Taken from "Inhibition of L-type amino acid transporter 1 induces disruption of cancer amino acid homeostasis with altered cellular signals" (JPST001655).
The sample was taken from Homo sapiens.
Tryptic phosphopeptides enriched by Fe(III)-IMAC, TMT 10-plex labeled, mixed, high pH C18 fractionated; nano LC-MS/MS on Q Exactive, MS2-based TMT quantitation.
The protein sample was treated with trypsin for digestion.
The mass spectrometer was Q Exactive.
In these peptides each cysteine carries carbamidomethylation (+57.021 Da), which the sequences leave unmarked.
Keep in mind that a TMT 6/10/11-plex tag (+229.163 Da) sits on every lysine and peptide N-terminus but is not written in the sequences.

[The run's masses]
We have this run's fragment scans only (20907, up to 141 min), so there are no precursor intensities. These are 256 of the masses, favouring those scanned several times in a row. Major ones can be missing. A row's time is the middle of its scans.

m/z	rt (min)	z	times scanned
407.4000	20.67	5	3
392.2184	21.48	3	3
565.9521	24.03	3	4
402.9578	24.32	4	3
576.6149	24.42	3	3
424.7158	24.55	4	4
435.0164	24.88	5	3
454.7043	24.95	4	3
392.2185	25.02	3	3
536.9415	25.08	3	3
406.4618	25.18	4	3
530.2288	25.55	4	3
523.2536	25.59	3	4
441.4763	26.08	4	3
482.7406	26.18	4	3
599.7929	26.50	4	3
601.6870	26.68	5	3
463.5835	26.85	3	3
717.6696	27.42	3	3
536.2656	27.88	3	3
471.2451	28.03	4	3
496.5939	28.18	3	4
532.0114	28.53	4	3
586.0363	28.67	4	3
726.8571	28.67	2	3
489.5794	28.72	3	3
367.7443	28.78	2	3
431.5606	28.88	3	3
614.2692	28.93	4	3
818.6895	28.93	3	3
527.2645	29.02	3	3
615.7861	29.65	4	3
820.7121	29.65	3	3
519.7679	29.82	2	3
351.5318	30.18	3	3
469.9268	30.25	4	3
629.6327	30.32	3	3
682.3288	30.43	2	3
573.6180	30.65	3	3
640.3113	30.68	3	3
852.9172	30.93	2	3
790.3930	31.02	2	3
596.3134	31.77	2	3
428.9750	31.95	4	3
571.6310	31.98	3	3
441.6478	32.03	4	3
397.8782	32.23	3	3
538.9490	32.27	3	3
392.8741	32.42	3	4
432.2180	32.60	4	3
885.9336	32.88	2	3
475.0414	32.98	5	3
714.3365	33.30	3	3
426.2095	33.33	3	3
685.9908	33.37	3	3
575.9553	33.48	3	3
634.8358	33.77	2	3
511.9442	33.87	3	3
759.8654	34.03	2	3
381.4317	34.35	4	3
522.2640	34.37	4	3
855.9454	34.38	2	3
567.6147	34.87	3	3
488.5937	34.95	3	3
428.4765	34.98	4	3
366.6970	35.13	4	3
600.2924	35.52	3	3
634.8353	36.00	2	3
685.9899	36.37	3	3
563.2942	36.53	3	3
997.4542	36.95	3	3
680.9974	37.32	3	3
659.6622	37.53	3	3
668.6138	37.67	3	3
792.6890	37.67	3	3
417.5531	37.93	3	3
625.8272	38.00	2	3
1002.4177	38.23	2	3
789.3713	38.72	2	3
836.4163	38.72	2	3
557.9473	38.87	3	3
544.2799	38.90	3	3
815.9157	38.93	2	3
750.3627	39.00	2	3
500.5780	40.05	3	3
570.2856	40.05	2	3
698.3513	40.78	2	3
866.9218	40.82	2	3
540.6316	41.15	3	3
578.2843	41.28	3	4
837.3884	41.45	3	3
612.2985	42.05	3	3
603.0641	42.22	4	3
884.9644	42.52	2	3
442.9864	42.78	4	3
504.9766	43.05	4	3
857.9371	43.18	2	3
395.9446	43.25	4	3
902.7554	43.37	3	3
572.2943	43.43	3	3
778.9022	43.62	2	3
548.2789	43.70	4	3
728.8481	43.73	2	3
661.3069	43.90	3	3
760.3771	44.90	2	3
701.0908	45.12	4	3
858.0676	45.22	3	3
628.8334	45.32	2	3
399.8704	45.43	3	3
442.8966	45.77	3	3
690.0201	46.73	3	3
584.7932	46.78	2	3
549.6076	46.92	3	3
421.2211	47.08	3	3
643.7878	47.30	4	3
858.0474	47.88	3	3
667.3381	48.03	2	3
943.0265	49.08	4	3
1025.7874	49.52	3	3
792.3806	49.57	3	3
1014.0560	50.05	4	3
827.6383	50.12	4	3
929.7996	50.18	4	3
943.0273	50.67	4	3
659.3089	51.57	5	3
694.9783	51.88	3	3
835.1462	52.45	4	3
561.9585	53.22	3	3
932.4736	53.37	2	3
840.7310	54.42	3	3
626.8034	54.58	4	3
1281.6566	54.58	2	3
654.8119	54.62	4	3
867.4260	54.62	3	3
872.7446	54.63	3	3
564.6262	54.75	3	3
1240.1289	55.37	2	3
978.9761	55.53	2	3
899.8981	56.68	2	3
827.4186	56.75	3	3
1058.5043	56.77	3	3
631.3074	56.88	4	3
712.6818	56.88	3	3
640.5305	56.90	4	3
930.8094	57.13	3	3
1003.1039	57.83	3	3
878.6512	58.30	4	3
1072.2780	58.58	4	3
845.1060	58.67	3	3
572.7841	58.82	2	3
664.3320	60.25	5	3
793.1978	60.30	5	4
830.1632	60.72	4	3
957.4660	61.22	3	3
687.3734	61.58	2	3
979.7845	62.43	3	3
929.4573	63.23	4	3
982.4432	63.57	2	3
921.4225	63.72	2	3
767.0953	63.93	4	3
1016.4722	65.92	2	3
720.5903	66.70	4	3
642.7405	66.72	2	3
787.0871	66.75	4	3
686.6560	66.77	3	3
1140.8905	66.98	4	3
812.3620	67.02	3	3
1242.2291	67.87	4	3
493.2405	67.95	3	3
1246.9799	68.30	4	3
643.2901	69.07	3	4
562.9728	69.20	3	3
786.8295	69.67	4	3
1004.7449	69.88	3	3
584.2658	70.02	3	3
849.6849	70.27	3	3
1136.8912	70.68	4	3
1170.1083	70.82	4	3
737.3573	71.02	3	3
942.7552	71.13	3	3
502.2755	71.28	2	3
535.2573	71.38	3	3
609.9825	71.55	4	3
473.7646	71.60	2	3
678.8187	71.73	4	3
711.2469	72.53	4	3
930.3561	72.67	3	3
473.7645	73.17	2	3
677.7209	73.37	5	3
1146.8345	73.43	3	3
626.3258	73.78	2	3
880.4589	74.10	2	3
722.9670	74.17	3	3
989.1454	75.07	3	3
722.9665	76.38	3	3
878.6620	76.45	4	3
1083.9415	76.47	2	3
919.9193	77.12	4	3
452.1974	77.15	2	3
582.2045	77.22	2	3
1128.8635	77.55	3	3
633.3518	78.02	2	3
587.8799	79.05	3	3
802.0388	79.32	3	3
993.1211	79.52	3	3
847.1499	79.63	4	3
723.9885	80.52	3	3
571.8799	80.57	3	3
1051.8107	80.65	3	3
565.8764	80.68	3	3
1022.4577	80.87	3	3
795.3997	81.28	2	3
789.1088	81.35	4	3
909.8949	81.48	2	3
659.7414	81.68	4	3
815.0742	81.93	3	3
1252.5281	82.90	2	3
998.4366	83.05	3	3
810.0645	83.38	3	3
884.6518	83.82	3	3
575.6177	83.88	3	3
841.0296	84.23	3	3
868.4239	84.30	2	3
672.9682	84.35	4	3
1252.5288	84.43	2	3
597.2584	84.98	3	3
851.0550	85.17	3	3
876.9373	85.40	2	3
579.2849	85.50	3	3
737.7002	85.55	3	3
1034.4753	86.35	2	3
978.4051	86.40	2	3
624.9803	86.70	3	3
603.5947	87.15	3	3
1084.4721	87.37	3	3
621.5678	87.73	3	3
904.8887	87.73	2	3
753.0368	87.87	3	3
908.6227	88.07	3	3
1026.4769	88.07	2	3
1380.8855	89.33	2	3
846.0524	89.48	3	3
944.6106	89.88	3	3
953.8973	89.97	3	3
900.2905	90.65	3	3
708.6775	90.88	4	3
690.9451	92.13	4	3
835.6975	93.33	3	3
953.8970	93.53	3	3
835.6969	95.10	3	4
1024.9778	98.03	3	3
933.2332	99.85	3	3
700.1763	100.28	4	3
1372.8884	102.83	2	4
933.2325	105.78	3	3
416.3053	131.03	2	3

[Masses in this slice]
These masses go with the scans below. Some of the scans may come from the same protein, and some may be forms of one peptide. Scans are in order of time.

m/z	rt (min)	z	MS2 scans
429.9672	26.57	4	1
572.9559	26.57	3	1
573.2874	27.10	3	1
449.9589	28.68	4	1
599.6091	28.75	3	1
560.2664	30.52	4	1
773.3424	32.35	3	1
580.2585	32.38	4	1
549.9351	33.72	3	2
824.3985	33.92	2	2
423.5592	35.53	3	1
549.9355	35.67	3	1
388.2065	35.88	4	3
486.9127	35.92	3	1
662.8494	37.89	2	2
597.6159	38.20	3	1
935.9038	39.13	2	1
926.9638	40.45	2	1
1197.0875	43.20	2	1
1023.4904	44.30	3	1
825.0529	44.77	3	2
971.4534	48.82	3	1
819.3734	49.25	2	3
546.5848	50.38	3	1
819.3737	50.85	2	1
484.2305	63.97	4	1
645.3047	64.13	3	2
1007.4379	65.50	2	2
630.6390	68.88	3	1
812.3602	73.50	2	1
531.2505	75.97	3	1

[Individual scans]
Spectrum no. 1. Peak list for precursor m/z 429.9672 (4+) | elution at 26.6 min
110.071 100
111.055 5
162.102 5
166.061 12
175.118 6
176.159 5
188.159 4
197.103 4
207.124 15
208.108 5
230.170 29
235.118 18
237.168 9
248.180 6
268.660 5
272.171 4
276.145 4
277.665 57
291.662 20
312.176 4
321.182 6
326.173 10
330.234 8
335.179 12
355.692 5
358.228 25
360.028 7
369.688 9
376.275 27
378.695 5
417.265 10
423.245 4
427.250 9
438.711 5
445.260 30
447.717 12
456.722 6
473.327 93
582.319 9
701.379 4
Proposed peptide: QSHSSSS[+79.9663]PHPK
How sure: 0.65
Runners-up: QSHSSS[+79.9663]SPHPK (prob. 0.10); QSHS[+79.9663]SSSPHPK (prob. 0.10); QSHSS[+79.9663]SSPHPK (prob. 0.10)
Too few site-determining ions to place the modification firmly.
Annotated peaks, assuming the first: y1 +K = 376.275; y2 +P = 473.327; y2++ = 237.168; b1 +Q = 358.228; b2 +S = 445.260; b3 +H = 582.319; b3++ = 291.662; b4++ +S = 335.179; b5++ +S = 378.695; b2-H2O = 427.250; b4-H2O++ = 326.173; b5-H2O++ = 369.688; b7-H3PO4++ = 456.722; a1 = 330.234; a2 = 417.265; int(PH-CO) = 207.124; int(PH) = 235.118; H immonium = 110.071; cleaved tag = 230.170

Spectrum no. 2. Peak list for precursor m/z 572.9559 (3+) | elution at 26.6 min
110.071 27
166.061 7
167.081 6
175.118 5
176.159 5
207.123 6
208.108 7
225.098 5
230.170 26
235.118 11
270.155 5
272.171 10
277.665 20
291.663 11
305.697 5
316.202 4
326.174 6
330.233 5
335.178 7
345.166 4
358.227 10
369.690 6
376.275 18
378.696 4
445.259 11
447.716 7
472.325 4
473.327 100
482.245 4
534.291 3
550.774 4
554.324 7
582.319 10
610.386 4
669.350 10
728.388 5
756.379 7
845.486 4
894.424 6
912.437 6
Proposed peptide: QSHSSSS[+79.9663]PHPK
How sure: 0.70
Runners-up: QSHSSS[+79.9663]SPHPK (prob. 0.20); QSHSS[+79.9663]SSPHPK (prob. 0.05)
Too few site-determining ions to place the modification firmly.
Annotated peaks, assuming the first: y1 +K = 376.275; y2 +P = 473.327; y3 +H = 610.386; y3++ = 305.697; b1 +Q = 358.227; b2 +S = 445.259; b3 +H = 582.319; b3++ = 291.663; b4 +S = 669.350; b4++ = 335.178; b5 +S = 756.379; b5++ = 378.696; b4-H2O++ = 326.174; b5-H2O++ = 369.690; b7-H3PO4 = 912.437; a1 = 330.233; a3 = 554.324; a5 = 728.388; int(PH-CO) = 207.123; int(SH) = 225.098; int(PH) = 235.118; H immonium = 110.071; cleaved tag = 230.170

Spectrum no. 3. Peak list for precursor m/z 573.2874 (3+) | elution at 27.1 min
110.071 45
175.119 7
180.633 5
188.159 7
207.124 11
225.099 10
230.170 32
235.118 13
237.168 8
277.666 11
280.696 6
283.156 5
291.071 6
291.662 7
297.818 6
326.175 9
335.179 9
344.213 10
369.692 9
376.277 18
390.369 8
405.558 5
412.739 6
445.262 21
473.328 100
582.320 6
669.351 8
Proposed peptide: QSHSSSS[+79.9663]PHPK selected as M+1
How sure: 0.35
Runners-up: QSHSS[+79.9663]SSPHPK selected as M+1 (prob. 0.30); QSHSSS[+79.9663]SPHPK selected as M+1 (prob. 0.10); something unlisted (prob. 0.25)
Too few site-determining ions to place the modification firmly.
Annotated peaks, assuming the first: y1 +K = 376.277; y2 +P = 473.328; y2++ = 237.168; b2 +QS = 445.262; b3 +H = 582.320; b3++ = 291.662; b4 +S = 669.351; b4++ = 335.179; b4-H2O++ = 326.175; b5-H2O++ = 369.692; int(PH-CO) = 207.124; int(SH) = 225.099; int(PH) = 235.118; H immonium = 110.071; cleaved tag = 230.170

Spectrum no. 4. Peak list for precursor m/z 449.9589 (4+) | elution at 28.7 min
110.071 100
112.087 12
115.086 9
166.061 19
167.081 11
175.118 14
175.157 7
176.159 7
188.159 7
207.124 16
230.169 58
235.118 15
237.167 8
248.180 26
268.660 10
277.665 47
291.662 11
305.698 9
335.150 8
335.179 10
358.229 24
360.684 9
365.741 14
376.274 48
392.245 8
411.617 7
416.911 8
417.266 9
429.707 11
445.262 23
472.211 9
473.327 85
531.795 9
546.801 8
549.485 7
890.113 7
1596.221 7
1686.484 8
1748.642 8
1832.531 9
Proposed peptide: QSHSS[+79.9663]SS[+79.9663]PHPK
How sure: 0.40
Runners-up: QSHSSS[+79.9663]S[+79.9663]PHPK (prob. 0.35); QSHS[+79.9663]SSS[+79.9663]PHPK (prob. 0.10); QSHSS[+79.9663]S[+79.9663]SPHPK (prob. 0.05)
Too few site-determining ions to place the modification firmly.
Annotated peaks, assuming the first: y1 +K = 376.274; y2 +P = 473.327; y2++ = 237.167; y3++ +H = 305.698; b1 +Q = 358.229; b2 +S = 445.262; b3++ +H = 291.662; b4++ +S = 335.179; a2 = 417.266; int(PH-CO) = 207.124; int(PH) = 235.118; H immonium = 110.071; cleaved tag = 230.169

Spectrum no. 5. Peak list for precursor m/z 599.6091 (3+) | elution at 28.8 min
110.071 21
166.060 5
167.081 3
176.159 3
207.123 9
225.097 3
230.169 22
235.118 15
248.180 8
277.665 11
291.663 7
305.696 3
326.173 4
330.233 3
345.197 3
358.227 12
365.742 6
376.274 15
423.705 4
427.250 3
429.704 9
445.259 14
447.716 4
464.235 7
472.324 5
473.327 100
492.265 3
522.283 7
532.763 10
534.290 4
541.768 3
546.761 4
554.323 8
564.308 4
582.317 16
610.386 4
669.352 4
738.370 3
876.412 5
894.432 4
Proposed peptide: QSHSS[+79.9663]SS[+79.9663]PHPK
How sure: 0.40
Runners-up: QSHSSS[+79.9663]S[+79.9663]PHPK (prob. 0.25); QSHSS[+79.9663]S[+79.9663]SPHPK (prob. 0.20); QSHS[+79.9663]SSS[+79.9663]PHPK (prob. 0.10)
Too few site-determining ions to place the modification firmly.
Annotated peaks, assuming the first: y1 +K = 376.274; y2 +P = 473.327; y3 +H = 610.386; y3++ = 305.696; b1 +Q = 358.227; b2 +S = 445.259; b3 +H = 582.317; b3++ = 291.663; b4 +S = 669.352; b2-H2O = 427.250; b3-H2O = 564.308; b4-H2O++ = 326.173; b5-H3PO4 = 738.370; a1 = 330.233; a3 = 554.323; int(PH-CO) = 207.123; int(SH) = 225.097; int(PH) = 235.118; H immonium = 110.071; cleaved tag = 230.169

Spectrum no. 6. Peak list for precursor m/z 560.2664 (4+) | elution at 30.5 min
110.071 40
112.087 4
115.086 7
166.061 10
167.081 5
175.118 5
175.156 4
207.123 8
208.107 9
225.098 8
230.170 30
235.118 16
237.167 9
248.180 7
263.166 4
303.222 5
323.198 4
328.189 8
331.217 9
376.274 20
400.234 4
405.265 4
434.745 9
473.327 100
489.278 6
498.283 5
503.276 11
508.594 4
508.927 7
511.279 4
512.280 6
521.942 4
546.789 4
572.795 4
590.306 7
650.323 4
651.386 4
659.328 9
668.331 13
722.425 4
Proposed peptide: TPSRQS[+79.9663]HSSSS[+79.9663]PHPK
How sure: 0.55
Runners-up: TPSRQS[+79.9663]HSSS[+79.9663]SPHPK (prob. 0.15); TPS[+79.9663]RQSHSSSS[+79.9663]PHPK (prob. 0.10); TPSRQSHS[+79.9663]SSS[+79.9663]PHPK (prob. 0.05)
Too few site-determining ions to place the modification firmly.
Annotated peaks, assuming the first: y1 +K = 376.274; y2 +P = 473.327; y2++ = 237.167; b1 +T = 331.217; b5++ = 400.234; b6-H3PO4++ = 434.745; b7-H3PO4++ = 503.276; b8-H3PO4++ = 546.789; b9-H3PO4++ = 590.306; a1 = 303.222; int(PH-CO) = 207.123; int(HS) = 225.098; int(PH) = 235.118; H immonium = 110.071; R-NH3 immonium = 112.087; cleaved tag = 230.170

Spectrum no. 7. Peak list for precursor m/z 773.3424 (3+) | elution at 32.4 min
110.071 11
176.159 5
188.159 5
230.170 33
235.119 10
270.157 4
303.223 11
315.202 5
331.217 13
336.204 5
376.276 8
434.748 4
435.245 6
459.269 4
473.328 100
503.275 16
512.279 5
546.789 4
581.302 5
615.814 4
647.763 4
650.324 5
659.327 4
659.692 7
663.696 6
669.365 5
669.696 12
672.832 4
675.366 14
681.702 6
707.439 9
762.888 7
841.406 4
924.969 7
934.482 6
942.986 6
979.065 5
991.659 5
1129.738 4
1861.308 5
Proposed peptide: TPSRQS[+79.9663]HSSS[+79.9663]S[+79.9663]PHPK
How sure: 0.40
Runners-up: TPSRQS[+79.9663]HSS[+79.9663]SS[+79.9663]PHPK (prob. 0.30); TPSRQS[+79.9663]HSS[+79.9663]S[+79.9663]SPHPK (prob. 0.10); something unlisted (prob. 0.20)
Too few site-determining ions to place the modification firmly.
Annotated peaks, assuming the first: y1 +K = 376.276; y2 +P = 473.328; y4 +PH = 707.439; b1 +T = 331.217; b4++ +PSR = 336.204; b6-H3PO4++ = 434.748; b7-H3PO4++ = 503.275; b8-H3PO4++ = 546.789; a1 = 303.223; int(PH) = 235.119; H immonium = 110.071; cleaved tag = 230.170

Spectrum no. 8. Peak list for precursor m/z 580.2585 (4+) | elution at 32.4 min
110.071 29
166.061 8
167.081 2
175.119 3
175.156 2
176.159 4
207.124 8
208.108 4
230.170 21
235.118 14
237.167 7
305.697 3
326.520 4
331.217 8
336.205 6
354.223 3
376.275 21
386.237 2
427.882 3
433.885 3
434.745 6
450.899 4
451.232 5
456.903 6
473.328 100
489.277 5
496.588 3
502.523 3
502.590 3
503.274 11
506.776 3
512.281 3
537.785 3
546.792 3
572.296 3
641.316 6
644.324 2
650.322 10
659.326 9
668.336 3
Proposed peptide: TPSRQS[+79.9663]HSSS[+79.9663]S[+79.9663]PHPK
How sure: 0.35
Runners-up: TPSRQS[+79.9663]HSS[+79.9663]SS[+79.9663]PHPK (prob. 0.30); TPSRQS[+79.9663]HSS[+79.9663]S[+79.9663]SPHPK (prob. 0.10); TPSRQS[+79.9663]HS[+79.9663]SSS[+79.9663]PHPK (prob. 0.05); something unlisted (prob. 0.20)
Too few site-determining ions to place the modification firmly.
Annotated peaks, assuming the first: y1 +K = 376.275; y2 +P = 473.328; y2++ = 237.167; y3++ +H = 305.697; y4++ +P = 354.223; b1 +T = 331.217; b4++ +PSR = 336.205; b6-H3PO4++ = 434.745; b7-H3PO4++ = 503.274; b8-H3PO4++ = 546.792; int(PH-CO) = 207.124; int(PH) = 235.118; H immonium = 110.071; cleaved tag = 230.170

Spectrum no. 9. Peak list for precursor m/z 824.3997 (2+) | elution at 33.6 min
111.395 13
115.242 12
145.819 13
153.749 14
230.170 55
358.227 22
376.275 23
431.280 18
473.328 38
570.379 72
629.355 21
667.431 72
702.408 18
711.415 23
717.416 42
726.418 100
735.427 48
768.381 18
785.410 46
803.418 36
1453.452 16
Proposed peptide: SRSS[+79.9663]SS[+79.9663]PPPK
How sure: 0.25
Runners-up: S[+79.9663]RSSSS[+79.9663]PPPK (prob. 0.20); SRS[+79.9663]SSS[+79.9663]PPPK (prob. 0.15); SRSSS[+79.9663]S[+79.9663]PPPK (prob. 0.15); something unlisted (prob. 0.25)
Too few site-determining ions to place the modification firmly.
Annotated peaks, assuming the first: y1 +K = 376.275; y2 +P = 473.328; y3 +P = 570.379; y4 +P = 667.431; b4-H3PO4 = 629.355; cleaved tag = 230.170

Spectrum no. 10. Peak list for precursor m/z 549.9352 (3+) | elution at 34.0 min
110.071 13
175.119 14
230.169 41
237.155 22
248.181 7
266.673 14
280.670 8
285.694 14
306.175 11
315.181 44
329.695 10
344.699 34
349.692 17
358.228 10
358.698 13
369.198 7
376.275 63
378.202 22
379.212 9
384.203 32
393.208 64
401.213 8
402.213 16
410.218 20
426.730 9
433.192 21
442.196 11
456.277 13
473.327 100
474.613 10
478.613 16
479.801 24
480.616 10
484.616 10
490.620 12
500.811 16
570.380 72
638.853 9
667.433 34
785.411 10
Proposed peptide: SRSS[+79.9663]SS[+79.9663]PPPK
How sure: 0.90
Runners-up: SRSSS[+79.9663]S[+79.9663]PPPK (prob. 0.05)
Too few site-determining ions to place the modification firmly.
Annotated peaks, assuming the first: y1 +K = 376.275; y2 +P = 473.327; y3 +P = 570.380; y3++ = 285.694; y4 +P = 667.433; b2++ +SR = 237.155; b3++ +S = 280.670; b2-NH3 = 456.277; b4-H3PO4++ = 315.181; b5-H3PO4++ = 358.698; b6-H3PO4++ = 442.196; cleaved tag = 230.169

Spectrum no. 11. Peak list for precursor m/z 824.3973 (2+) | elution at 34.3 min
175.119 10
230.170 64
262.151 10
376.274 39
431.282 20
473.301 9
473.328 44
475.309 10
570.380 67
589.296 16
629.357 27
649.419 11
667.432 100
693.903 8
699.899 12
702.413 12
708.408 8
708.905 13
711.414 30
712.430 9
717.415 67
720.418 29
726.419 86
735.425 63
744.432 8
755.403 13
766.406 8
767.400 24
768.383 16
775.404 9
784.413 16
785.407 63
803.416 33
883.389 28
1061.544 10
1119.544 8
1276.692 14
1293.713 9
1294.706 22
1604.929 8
Proposed peptide: SRSS[+79.9663]SS[+79.9663]PPPK
How sure: 0.35
Runners-up: SRS[+79.9663]SSS[+79.9663]PPPK (prob. 0.25); SRSSS[+79.9663]S[+79.9663]PPPK (prob. 0.20); something unlisted (prob. 0.20)
Too few site-determining ions to place the modification firmly.
Annotated peaks, assuming the first: y1 +K = 376.274; y2 +P = 473.328; y3 +P = 570.380; y4 +P = 667.432; b2 +SR = 473.301; y4-H2O = 649.419; b4-H3PO4 = 629.357; b6-H3PO4 = 883.389; prec-H3PO4++ = 775.404; cleaved tag = 230.170

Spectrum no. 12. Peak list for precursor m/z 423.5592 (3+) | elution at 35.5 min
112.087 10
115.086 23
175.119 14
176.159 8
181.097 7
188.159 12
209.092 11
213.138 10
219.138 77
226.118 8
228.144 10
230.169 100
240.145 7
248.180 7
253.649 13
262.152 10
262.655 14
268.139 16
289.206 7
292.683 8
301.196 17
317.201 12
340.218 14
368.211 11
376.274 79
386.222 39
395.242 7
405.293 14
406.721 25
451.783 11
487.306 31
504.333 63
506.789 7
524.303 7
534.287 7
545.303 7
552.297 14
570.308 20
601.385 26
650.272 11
Proposed peptide: SS[+79.9663]PSPQK
How sure: 0.85
Runners-up: something unlisted (prob. 0.15)
Annotated peaks: y1 +K = 376.274; y2 +Q = 504.333; y3 +P = 601.385; y3++ = 301.196; b1 +S = 317.201; y2-NH3 = 487.306; y3-NH3++ = 292.683; b2-H3PO4 = 386.222; b4-H3PO4 = 570.308; b4-H2O = 650.272; a1 = 289.206; cleaved tag = 230.169

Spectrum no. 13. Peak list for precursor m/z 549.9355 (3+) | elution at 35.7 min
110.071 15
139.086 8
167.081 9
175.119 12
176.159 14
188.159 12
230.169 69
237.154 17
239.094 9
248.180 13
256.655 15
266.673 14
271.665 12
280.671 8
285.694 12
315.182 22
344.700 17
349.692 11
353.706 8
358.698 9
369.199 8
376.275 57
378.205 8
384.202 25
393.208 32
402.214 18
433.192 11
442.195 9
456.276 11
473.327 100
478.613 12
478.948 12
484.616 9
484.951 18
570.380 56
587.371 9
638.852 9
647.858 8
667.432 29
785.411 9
Same precursor as scan 10, but 2 min later. The peaks in common include that scan's b2++, b3++, y1, y2, y3, y3++ and y4.
Proposed peptide: SRSS[+79.9663]SS[+79.9663]PPPK
How sure: 0.55
Runners-up: SRS[+79.9663]SSS[+79.9663]PPPK (prob. 0.35); SRSSS[+79.9663]S[+79.9663]PPPK (prob. 0.05)
Too few site-determining ions to place the modification firmly.
Annotated peaks, assuming the first: y1 +K = 376.275; y2 +P = 473.327; y3 +P = 570.380; y3++ = 285.694; y4 +P = 667.432; b2++ +SR = 237.154; b3++ +S = 280.671; b2-NH3 = 456.276; b3-H2O++ = 271.665; b4-H3PO4++ = 315.182; b5-H3PO4++ = 358.698; b6-H3PO4++ = 442.195; cleaved tag = 230.169

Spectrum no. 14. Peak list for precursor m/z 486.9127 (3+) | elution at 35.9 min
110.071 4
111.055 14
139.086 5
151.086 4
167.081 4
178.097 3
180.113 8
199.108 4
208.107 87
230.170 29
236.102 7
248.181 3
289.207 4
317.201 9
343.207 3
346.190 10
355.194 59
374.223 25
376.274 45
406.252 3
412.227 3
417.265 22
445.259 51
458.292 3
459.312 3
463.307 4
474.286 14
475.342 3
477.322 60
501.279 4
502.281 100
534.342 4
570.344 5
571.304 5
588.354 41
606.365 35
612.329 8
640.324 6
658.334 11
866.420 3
Proposed peptide: SGAGSS[+79.9663]PETK
How sure: 0.80
Runners-up: SGAGS[+79.9663]SPETK (prob. 0.20)
Too few site-determining ions to place the modification firmly.
Annotated peaks, assuming the first: y1 +K = 376.274; y2 +T = 477.322; y3 +E = 606.365; b1 +S = 317.201; b2 +G = 374.223; b3 +A = 445.259; b4 +G = 502.281; y2-H2O = 459.312; y3-H2O = 588.354; y4-H2O++ = 343.207; b5-H2O = 571.304; b6-H3PO4 = 658.334; a1 = 289.207; a3 = 417.265; a4 = 474.286; cleaved tag = 230.170

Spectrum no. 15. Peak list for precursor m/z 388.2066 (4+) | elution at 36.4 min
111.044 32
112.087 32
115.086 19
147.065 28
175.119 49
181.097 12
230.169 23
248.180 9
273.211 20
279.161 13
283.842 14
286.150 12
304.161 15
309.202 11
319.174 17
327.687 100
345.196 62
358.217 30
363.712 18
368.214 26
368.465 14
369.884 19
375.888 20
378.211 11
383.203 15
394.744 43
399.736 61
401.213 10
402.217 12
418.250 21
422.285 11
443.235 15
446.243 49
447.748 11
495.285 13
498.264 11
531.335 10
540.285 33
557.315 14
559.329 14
Proposed peptide: DTLRT[+79.9663]PPRER
How sure: 0.99
Annotated peaks: y1 +R = 175.119; y2 +E = 304.161; y4 +PR = 557.315; y4++ = 279.161; y5++ +P = 327.687; b1 +D = 345.196; b2 +T = 446.243; b3 +L = 559.329; b4++ +R = 358.217; y2-H2O = 286.150; y3-NH3 = 443.235; y4-NH3 = 540.285; y5-NH3++ = 319.174; b5-H3PO4++ = 399.736; a2 = 418.250; a3 = 531.335; prec-H3PO4++++ = 363.712; int(PRE) = 383.203; R-NH3 immonium = 112.087; cleaved tag = 230.169

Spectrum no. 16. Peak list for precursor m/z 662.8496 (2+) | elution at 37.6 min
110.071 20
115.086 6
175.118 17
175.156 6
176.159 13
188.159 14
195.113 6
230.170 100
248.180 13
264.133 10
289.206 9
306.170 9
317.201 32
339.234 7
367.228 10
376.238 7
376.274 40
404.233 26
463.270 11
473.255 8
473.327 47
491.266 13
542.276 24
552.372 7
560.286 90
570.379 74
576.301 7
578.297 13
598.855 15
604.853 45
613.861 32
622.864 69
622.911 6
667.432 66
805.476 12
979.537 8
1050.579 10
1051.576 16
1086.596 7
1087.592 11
Against scan 10, the neutral mass is about 323.10 Da lighter. The peaks in common include scan 10's y1, y2, y3 and y4.
Proposed peptide: SSSS[+79.9663]PPPK
How sure: 0.98
Annotated peaks: y1 +K = 376.274; y2 +P = 473.327; y3 +P = 570.379; y4 +P = 667.432; b1 +S = 317.201; b2 +S = 404.233; b3 +S = 491.266; y3-H2O = 552.372; b3-H2O = 473.255; b4-H3PO4 = 560.286; a1 = 289.206; a2 = 376.238; a3 = 463.270; prec-H3PO4++ = 613.861; int(PP) = 195.113; cleaved tag = 230.170

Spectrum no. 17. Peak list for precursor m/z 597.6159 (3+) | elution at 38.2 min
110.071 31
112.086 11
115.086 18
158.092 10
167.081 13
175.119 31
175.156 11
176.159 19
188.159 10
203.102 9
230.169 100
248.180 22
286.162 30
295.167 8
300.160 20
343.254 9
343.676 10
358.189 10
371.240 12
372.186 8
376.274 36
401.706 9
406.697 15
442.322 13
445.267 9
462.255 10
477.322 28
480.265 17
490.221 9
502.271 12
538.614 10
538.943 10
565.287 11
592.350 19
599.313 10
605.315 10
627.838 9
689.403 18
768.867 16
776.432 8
Proposed peptide: YSHS[+79.9663]GSSSPDTK
How sure: 0.65
Runners-up: YS[+79.9663]HSGSSSPDTK (prob. 0.30)
Too few site-determining ions to place the modification firmly.
Annotated peaks, assuming the first: y1 +K = 376.274; y2 +T = 477.322; y3 +D = 592.350; y4 +P = 689.403; y5 +S = 776.432; b2 +YS = 480.265; b2-H2O = 462.255; b3-H2O = 599.313; b3-H2O++ = 300.160; b4-H3PO4++ = 343.676; b5-H3PO4++ = 372.186; H immonium = 110.071; cleaved tag = 230.169

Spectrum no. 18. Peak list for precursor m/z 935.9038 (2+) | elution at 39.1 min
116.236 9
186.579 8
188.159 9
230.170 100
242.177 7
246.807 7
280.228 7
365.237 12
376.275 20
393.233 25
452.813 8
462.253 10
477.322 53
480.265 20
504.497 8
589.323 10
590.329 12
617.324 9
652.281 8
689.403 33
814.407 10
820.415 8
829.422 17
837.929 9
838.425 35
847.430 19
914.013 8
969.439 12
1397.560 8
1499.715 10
Proposed peptide: YSHS[+79.9663]GSSS[+79.9663]PDTK
How sure: 0.30
Runners-up: YSHSGS[+79.9663]SS[+79.9663]PDTK (prob. 0.25); YSHSGSS[+79.9663]S[+79.9663]PDTK (prob. 0.25); YSHS[+79.9663]GSS[+79.9663]SPDTK (prob. 0.05); something unlisted (prob. 0.15)
Too few site-determining ions to place the modification firmly.
Annotated peaks, assuming the first: y1 +K = 376.275; y2 +T = 477.322; y4 +PD = 689.403; b1 +Y = 393.233; b2 +S = 480.265; b3 +H = 617.324; b2-H2O = 462.253; b11-H3PO4 = 1397.560; a1 = 365.237; a3 = 589.323; cleaved tag = 230.170

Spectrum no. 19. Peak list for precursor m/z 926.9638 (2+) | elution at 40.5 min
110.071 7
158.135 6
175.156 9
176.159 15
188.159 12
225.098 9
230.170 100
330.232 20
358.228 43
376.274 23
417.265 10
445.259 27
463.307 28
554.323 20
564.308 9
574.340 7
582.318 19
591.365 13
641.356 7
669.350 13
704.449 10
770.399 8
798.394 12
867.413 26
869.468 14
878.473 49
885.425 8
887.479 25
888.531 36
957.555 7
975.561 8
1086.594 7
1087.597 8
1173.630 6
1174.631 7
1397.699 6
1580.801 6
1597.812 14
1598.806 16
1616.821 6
Proposed peptide: QSHSES[+79.9663]PSLQSK
How sure: 0.95
Annotated peaks: y1 +K = 376.274; y2 +S = 463.307; y3 +Q = 591.365; y4 +L = 704.449; y6 +PS = 888.531; b1 +Q = 358.228; b2 +S = 445.259; b3 +H = 582.318; b4 +S = 669.350; b5 +E = 798.394; y3-NH3 = 574.340; y7-H3PO4 = 957.555; y8-H3PO4 = 1086.594; y9-H3PO4 = 1173.630; b3-H2O = 564.308; b6-H3PO4 = 867.413; a1 = 330.232; a2 = 417.265; a3 = 554.323; a4 = 641.356; a5 = 770.399; int(SH) = 225.098; H immonium = 110.071; cleaved tag = 230.170; y8-H3PO4 isotope = 1087.597; y9-H3PO4 isotope = 1174.631

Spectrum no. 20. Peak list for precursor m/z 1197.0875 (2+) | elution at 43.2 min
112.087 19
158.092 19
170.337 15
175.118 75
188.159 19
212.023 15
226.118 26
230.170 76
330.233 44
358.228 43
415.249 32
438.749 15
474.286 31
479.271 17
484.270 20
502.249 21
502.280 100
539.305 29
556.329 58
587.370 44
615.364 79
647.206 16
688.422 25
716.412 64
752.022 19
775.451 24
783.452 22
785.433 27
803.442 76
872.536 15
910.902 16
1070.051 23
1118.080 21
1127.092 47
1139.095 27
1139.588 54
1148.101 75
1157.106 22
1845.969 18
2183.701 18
Proposed peptide: QGSITSPQANEQSVT[+79.9663]PQRR
How sure: 0.80
Runners-up: QGSITSPQANEQS[+79.9663]VTPQRR (prob. 0.10)
Too few site-determining ions to place the modification firmly.
Annotated peaks, assuming the first: y1 +R = 175.118; y4 +PQR = 556.329; b1 +Q = 358.228; b2 +G = 415.249; b3 +S = 502.280; b4 +I = 615.364; b5 +T = 716.412; b6 +S = 803.442; y1-NH3 = 158.092; y4-NH3 = 539.305; b3-H2O = 484.270; b6-H2O = 785.433; a1 = 330.233; a3 = 474.286; a4 = 587.370; a6 = 775.451; prec-H3PO4++ = 1148.101; int(PQ) = 226.118; R-NH3 immonium = 112.087; cleaved tag = 230.170

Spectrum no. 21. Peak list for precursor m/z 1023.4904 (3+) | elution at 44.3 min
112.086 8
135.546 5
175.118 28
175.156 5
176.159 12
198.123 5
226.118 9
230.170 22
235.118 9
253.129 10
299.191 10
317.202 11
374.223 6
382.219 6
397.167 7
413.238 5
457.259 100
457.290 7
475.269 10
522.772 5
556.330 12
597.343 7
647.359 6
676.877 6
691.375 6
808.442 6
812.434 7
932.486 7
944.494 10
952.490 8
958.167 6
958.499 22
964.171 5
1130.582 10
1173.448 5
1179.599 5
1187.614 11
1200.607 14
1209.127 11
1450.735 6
Proposed peptide: SGT[+79.9663]PPRQGSITSPQANEQSVT[+79.9663]PQRR
How sure: 0.10
Runners-up: SGTPPRQGSITSPQANEQS[+79.9663]VT[+79.9663]PQRR (prob. 0.10); SGTPPRQGS[+79.9663]ITSPQANEQSVT[+79.9663]PQRR (prob. 0.10); SGTPPRQGSITS[+79.9663]PQANEQSVT[+79.9663]PQRR (prob. 0.10); something unlisted (prob. 0.60)
Too few site-determining ions to place the modification firmly.
Annotated peaks, assuming the first: y1 +R = 175.118; y4 +PQR = 556.330; b1 +S = 317.202; b2 +G = 374.223; y7-H3PO4++ = 413.238; b3-H3PO4 = 457.259; b11-H3PO4++ = 647.359; int(PRQ) = 382.219; R-NH3 immonium = 112.086; cleaved tag = 230.170

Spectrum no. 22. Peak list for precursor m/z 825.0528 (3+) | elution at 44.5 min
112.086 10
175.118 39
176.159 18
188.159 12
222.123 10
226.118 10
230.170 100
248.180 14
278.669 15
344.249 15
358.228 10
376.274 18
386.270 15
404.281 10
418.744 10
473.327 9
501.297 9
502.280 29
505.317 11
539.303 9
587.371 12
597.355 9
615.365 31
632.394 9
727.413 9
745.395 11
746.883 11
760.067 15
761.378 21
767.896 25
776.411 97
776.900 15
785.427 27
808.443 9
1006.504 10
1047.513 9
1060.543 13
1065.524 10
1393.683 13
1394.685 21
Proposed peptide: QGSITS[+79.9663]PQANEQSVT[+79.9663]PQRR
How sure: 0.45
Runners-up: QGSITS[+79.9663]PQANEQS[+79.9663]VTPQRR (prob. 0.25); QGSIT[+79.9663]SPQANEQSVT[+79.9663]PQRR (prob. 0.10); QGSIT[+79.9663]SPQANEQS[+79.9663]VTPQRR (prob. 0.05)
Too few site-determining ions to place the modification firmly.
Annotated peaks, assuming the first: y1 +R = 175.118; y4++ +PQR = 278.669; b1 +Q = 358.228; b3 +GS = 502.280; b4 +I = 615.365; y4-NH3 = 539.303; y13-H3PO4++ = 746.883; b4-H2O = 597.355; b6-H3PO4 = 785.427; a4 = 587.371; R-NH3 immonium = 112.086; cleaved tag = 230.170

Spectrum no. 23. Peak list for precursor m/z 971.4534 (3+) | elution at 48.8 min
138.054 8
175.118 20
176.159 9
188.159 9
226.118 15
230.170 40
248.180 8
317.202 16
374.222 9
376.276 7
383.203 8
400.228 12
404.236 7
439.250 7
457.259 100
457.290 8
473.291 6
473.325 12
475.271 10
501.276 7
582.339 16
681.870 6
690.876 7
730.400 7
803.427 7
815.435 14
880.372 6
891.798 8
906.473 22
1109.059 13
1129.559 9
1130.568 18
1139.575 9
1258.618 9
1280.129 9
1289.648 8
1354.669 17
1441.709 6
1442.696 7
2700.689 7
Proposed peptide: SGT[+79.9663]PPRQGS[+79.9663]ITSPQANEQSVTPQR
How sure: 0.35
Runners-up: SGT[+79.9663]PPRQGSITS[+79.9663]PQANEQSVTPQR (prob. 0.25); SGT[+79.9663]PPRQGSIT[+79.9663]SPQANEQSVTPQR (prob. 0.25)
Too few site-determining ions to place the modification firmly.
Annotated peaks, assuming the first: y1 +R = 175.118; y3 +PQ = 400.228; y4 +T = 501.276; y7 +QSV = 815.435; y10 +ANE = 1129.559; y12 +PQ = 1354.669; y13 +S = 1441.709; b1 +S = 317.202; b2 +G = 374.222; y3-NH3 = 383.203; y5-H2O = 582.339; y21-H3PO4++ = 1130.568; b3-H3PO4 = 457.259; b6-H3PO4++ = 404.236; int(PQ) = 226.118; cleaved tag = 230.170

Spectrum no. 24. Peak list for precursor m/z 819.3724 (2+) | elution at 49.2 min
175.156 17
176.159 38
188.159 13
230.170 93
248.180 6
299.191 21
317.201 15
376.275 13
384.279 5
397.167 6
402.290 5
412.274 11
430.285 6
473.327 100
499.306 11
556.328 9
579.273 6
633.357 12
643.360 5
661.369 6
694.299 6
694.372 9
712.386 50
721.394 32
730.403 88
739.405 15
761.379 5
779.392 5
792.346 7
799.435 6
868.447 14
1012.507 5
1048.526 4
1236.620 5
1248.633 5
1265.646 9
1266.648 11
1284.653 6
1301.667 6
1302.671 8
Proposed peptide: SLS[+79.9663]GSS[+79.9663]PCPK
How sure: 0.65
Runners-up: S[+79.9663]LSGSS[+79.9663]PCPK (prob. 0.25); SLSGS[+79.9663]S[+79.9663]PCPK (prob. 0.10)
Too few site-determining ions to place the modification firmly.
Annotated peaks, assuming the first: y1 +K = 376.275; y2 +P = 473.327; y3 +C = 633.357; y4 +P = 730.403; b1 +S = 317.201; b2 +L = 430.285; y5-H3PO4 = 799.435; b2-H2O = 412.274; b3-H3PO4 = 499.306; b3-H2O = 579.273; b4-H3PO4 = 556.328; b5-H3PO4 = 643.360; a2 = 402.290; cleaved tag = 230.170

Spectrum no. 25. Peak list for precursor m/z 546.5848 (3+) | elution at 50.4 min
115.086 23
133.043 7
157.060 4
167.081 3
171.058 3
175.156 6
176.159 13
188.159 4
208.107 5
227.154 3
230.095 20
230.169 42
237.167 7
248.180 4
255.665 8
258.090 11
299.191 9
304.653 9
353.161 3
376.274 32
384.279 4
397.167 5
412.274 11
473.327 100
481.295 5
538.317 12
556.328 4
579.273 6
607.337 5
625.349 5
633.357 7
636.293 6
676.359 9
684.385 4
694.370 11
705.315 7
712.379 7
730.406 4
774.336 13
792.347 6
Proposed peptide: S[+79.9663]LSGSS[+79.9663]PCPK
How sure: 0.65
Runners-up: S[+79.9663]LS[+79.9663]GSSPCPK (prob. 0.20); S[+79.9663]LSGS[+79.9663]SPCPK (prob. 0.10)
Too few site-determining ions to place the modification firmly.
Annotated peaks, assuming the first: y1 +K = 376.274; y2 +P = 473.327; y2++ = 237.167; y3 +C = 633.357; y4 +P = 730.406; b1 +S[+79.9663] = 397.167; b2-H3PO4 = 412.274; b3-H2O = 579.273; b4-H3PO4 = 556.328; b4-H2O = 636.293; int(PC-CO) = 230.095; int(PC) = 258.090; C(cam) immonium = 133.043; cleaved tag = 230.169

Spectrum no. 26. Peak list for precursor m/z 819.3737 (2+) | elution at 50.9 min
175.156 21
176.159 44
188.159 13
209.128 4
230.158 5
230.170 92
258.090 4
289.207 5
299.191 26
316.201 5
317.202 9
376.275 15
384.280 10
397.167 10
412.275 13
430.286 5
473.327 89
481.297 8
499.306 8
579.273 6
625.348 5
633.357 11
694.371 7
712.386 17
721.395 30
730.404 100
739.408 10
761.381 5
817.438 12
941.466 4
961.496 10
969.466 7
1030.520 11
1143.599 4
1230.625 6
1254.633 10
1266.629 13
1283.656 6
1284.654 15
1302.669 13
Proposed peptide: S[+79.9663]LS[+79.9663]GSSPCPK
How sure: 0.65
Runners-up: S[+79.9663]LSGS[+79.9663]SPCPK (prob. 0.25); S[+79.9663]LSGSS[+79.9663]PCPK (prob. 0.05)
Too few site-determining ions to place the modification firmly.
Annotated peaks, assuming the first: y1 +K = 376.275; y2 +P = 473.327; y3 +C = 633.357; y4 +P = 730.404; y5 +S = 817.438; y7 +GS = 961.496; b1 +S[+79.9663] = 397.167; y8-H3PO4 = 1030.520; y9-H3PO4 = 1143.599; b2-H3PO4 = 412.275; b3-H3PO4 = 579.273; int(PC) = 258.090; cleaved tag = 230.170

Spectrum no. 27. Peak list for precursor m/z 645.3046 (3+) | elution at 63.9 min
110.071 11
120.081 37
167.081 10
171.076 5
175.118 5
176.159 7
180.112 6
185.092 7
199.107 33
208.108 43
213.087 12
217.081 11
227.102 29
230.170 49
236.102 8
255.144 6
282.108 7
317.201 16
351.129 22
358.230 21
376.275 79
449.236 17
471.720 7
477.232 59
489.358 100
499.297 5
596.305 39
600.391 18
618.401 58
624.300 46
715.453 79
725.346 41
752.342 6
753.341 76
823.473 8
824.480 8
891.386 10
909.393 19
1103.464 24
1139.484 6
Proposed peptide: SCFESS[+79.9663]PDPELK
How sure: 0.75
Runners-up: SCFES[+79.9663]SPDPELK (prob. 0.20)
Too few site-determining ions to place the modification firmly.
Annotated peaks, assuming the first: y1 +K = 376.275; y2 +L = 489.358; y3 +E = 618.401; y4 +P = 715.453; y4++ = 358.230; b1 +S = 317.201; b2 +C = 477.232; b3 +F = 624.300; b4 +E = 753.341; y3-H2O = 600.391; b6-H3PO4 = 909.393; a2 = 449.236; a3 = 596.305; a4 = 725.346; int(PD-CO) = 185.092; int(PE-CO) = 199.107; int(PD) = 213.087; int(ES) = 217.081; int(PE) = 227.102; F immonium = 120.081; cleaved tag = 230.170

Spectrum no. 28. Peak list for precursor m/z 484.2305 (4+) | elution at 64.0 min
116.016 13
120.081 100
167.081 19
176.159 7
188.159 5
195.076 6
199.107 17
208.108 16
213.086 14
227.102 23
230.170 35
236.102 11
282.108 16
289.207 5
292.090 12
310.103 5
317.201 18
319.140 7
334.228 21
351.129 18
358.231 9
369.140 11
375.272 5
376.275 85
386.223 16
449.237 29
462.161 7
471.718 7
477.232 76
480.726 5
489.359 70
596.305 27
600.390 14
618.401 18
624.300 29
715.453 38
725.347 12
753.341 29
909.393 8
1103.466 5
Proposed peptide: SCFESS[+79.9663]PDPELK
How sure: 0.80
Runners-up: SCFES[+79.9663]SPDPELK (prob. 0.20)
Too few site-determining ions to place the modification firmly.
Annotated peaks, assuming the first: y1 +K = 376.275; y2 +L = 489.359; y3 +E = 618.401; y4 +P = 715.453; y4++ = 358.231; b1 +S = 317.201; b2 +C = 477.232; b3 +F = 624.300; b4 +E = 753.341; y3-H2O = 600.390; b6-H3PO4 = 909.393; a1 = 289.207; a2 = 449.237; a3 = 596.305; a4 = 725.347; int(PE-CO) = 199.107; int(PD) = 213.086; int(PE) = 227.102; F immonium = 120.081; cleaved tag = 230.170

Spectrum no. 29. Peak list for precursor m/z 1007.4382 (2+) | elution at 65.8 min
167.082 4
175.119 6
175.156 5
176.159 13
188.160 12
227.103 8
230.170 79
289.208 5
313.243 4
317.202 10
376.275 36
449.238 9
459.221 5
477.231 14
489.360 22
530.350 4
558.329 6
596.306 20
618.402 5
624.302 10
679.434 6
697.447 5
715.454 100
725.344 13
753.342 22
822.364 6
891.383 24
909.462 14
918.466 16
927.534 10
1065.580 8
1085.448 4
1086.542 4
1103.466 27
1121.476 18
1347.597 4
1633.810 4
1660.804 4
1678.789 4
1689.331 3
Proposed peptide: SCFES[+79.9663]S[+79.9663]PDPELK
How sure: 0.99
Annotated peaks: y1 +K = 376.275; y2 +L = 489.360; y3 +E = 618.402; y4 +P = 715.454; y6 +PD = 927.534; b1 +S = 317.202; b2 +C = 477.231; b3 +F = 624.302; b4 +E = 753.342; y4-H2O = 697.447; b2-H2O = 459.221; b5-H3PO4 = 822.364; a1 = 289.208; a2 = 449.238; a3 = 596.306; a4 = 725.344; int(PE) = 227.103; cleaved tag = 230.170

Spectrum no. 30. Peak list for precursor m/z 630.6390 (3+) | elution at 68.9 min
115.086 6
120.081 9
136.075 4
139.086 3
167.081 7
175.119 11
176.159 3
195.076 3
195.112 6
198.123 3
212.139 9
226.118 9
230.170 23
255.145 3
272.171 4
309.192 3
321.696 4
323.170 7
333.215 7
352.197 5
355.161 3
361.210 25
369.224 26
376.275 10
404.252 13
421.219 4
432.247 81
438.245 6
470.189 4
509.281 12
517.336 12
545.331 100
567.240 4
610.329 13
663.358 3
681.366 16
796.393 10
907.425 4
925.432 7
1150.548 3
Proposed peptide: MALPPQEDATAS[+79.9663]PPR
How sure: 0.98
Annotated peaks: y1 +R = 175.119; y2 +P = 272.171; y3 +P = 369.224; b1 +M = 361.210; b2 +A = 432.247; b3 +L = 545.331; y2-NH3 = 255.145; y3-NH3 = 352.197; y4-H3PO4 = 438.245; y5-H3PO4 = 509.281; y6-H3PO4 = 610.329; y7-H3PO4 = 681.366; y8-H3PO4 = 796.393; y9-H3PO4 = 925.432; y11-H3PO4 = 1150.548; a1 = 333.215; a2 = 404.252; a3 = 517.336; int(PP) = 195.112; int(PQ-CO) = 198.123; int(PQ) = 226.118; int(PPQ) = 323.170; int(PQE) = 355.161; int(PQED) = 470.189; int(PPQED) = 567.240; cleaved tag = 230.170

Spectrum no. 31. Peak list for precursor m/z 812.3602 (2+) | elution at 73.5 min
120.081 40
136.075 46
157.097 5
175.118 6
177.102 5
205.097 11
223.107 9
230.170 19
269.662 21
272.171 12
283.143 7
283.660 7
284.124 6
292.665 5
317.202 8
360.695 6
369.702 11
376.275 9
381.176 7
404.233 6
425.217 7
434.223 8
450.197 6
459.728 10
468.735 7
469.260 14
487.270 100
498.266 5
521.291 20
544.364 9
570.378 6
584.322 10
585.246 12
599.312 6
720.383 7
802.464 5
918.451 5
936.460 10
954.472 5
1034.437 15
Proposed peptide: SST[+79.9663]PPGESYFGVS
How sure: 0.80
Runners-up: something unlisted (prob. 0.20)
Annotated peaks: b1 +S = 317.202; b2 +S = 404.233; b3 +T[+79.9663] = 585.246; b3-H3PO4 = 487.270; b4-H3PO4 = 584.322; b8-H3PO4 = 954.472; b8-H2O = 1034.437; int(GV) = 157.097; int(FG-CO) = 177.102; int(FG) = 205.097; int(PGE) = 284.124; int(PPGE) = 381.176; F immonium = 120.081; Y immonium = 136.075; cleaved tag = 230.170

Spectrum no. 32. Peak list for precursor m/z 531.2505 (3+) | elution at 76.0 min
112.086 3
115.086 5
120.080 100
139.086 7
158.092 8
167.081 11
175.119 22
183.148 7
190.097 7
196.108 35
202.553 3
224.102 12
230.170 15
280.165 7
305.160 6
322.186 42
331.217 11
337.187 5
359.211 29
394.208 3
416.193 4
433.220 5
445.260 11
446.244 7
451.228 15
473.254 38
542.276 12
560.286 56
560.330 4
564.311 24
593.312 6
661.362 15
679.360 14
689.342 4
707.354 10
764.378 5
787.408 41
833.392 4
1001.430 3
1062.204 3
Proposed peptide: ENSFGS[+79.9663]PLEFR
How sure: 0.99
Annotated peaks: y1 +R = 175.119; y2 +F = 322.186; y3 +E = 451.228; y4 +L = 564.311; y5 +P = 661.362; b1 +E = 359.211; b2 +N = 473.254; b3 +S = 560.286; b4 +F = 707.354; b5 +G = 764.378; y1-NH3 = 158.092; y2-NH3 = 305.160; y3-H2O = 433.220; y7-H3PO4 = 787.408; y7-H3PO4++ = 394.208; b3-H2O = 542.276; b4-H2O = 689.342; b6-H3PO4 = 833.392; a1 = 331.217; a2 = 445.260; a4 = 679.360; R-NH3 immonium = 112.086; F immonium = 120.080; cleaved tag = 230.170

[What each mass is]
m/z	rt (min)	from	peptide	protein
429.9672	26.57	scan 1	QSHSSSS[+79.9663]PHPK (site uncertain)	SRRM2
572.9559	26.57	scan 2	QSHSSSS[+79.9663]PHPK (site uncertain)	SRRM2
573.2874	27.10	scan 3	QSHSSSS[+79.9663]PHPK selected as M+1 (only a guess)	SRRM2, if the peptide is right
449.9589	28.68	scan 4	QSHSS[+79.9663]SS[+79.9663]PHPK (site uncertain)	SRRM2
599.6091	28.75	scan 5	QSHSS[+79.9663]SS[+79.9663]PHPK (site uncertain)	SRRM2
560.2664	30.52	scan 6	TPSRQS[+79.9663]HSSSS[+79.9663]PHPK (site uncertain)	SRRM2
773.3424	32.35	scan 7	TPSRQS[+79.9663]HSSS[+79.9663]S[+79.9663]PHPK (only a guess)	SRRM2, if the peptide is right
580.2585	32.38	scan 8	TPSRQS[+79.9663]HSSS[+79.9663]S[+79.9663]PHPK (site uncertain)	SRRM2
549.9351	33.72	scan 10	SRSS[+79.9663]SS[+79.9663]PPPK (site uncertain)	SRRM2
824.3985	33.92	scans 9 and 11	SRSS[+79.9663]SS[+79.9663]PPPK (site uncertain)	SRRM2
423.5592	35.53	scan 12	SS[+79.9663]PSPQK	USP31 (or a close relative)
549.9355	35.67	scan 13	SRSS[+79.9663]SS[+79.9663]PPPK (site uncertain)	SRRM2
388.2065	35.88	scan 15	DTLRT[+79.9663]PPRER	SRRM2
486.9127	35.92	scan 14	SGAGSS[+79.9663]PETK (site uncertain)	SRRM2
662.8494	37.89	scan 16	SSSS[+79.9663]PPPK	SRRM2
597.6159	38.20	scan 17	YSHS[+79.9663]GSSSPDTK (site uncertain)	SRRM2
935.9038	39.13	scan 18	YSHS[+79.9663]GSSS[+79.9663]PDTK (site uncertain)	SRRM2
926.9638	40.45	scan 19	QSHSES[+79.9663]PSLQSK	SRRM2
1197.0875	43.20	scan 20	QGSITSPQANEQSVT[+79.9663]PQRR (site uncertain)	SRRM2
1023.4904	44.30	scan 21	SGT[+79.9663]PPRQGSITSPQANEQSVT[+79.9663]PQRR (only a guess)	SRRM2, if the peptide is right
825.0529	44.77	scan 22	QGSITS[+79.9663]PQANEQSVT[+79.9663]PQRR (site uncertain)	SRRM2
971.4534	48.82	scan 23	SGT[+79.9663]PPRQGS[+79.9663]ITSPQANEQSVTPQR (site uncertain)	SRRM2
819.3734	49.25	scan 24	SLS[+79.9663]GSS[+79.9663]PCPK (site uncertain)	SRRM2
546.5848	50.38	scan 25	S[+79.9663]LSGSS[+79.9663]PCPK (site uncertain)	SRRM2
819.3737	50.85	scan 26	S[+79.9663]LS[+79.9663]GSSPCPK (site uncertain)	SRRM2
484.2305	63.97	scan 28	SCFESS[+79.9663]PDPELK (site uncertain)	SRRM2
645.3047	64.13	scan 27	SCFESS[+79.9663]PDPELK (site uncertain)	SRRM2
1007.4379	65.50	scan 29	SCFES[+79.9663]S[+79.9663]PDPELK	SRRM2
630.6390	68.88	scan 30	MALPPQEDATAS[+79.9663]PPR	SRRM2
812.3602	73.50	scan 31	SST[+79.9663]PPGESYFGVS (uncertain)	SRRM2, if the peptide is right
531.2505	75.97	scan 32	ENSFGS[+79.9663]PLEFR	SRRM2

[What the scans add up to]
- Scans 1, 2, 4, 5, 6, 8, 10, 11, 13, 14, 15, 16, 17, 18, 19, 20, 22, 23, 24, 25, 26, 27, 28, 29, 30 and 32: 14 peptides of Serine/arginine repetitive matrix protein 2 (SRRM2, Q9UQ35). These scans cover residues 778-787, 815-824, 829-843, 846-882, 967-978, 1078-1089, 1168-1182, 1204-1223 and 1324-1334 of its 2752 residues. Scans 3, 7, 9, 21 and 31 may belong here too.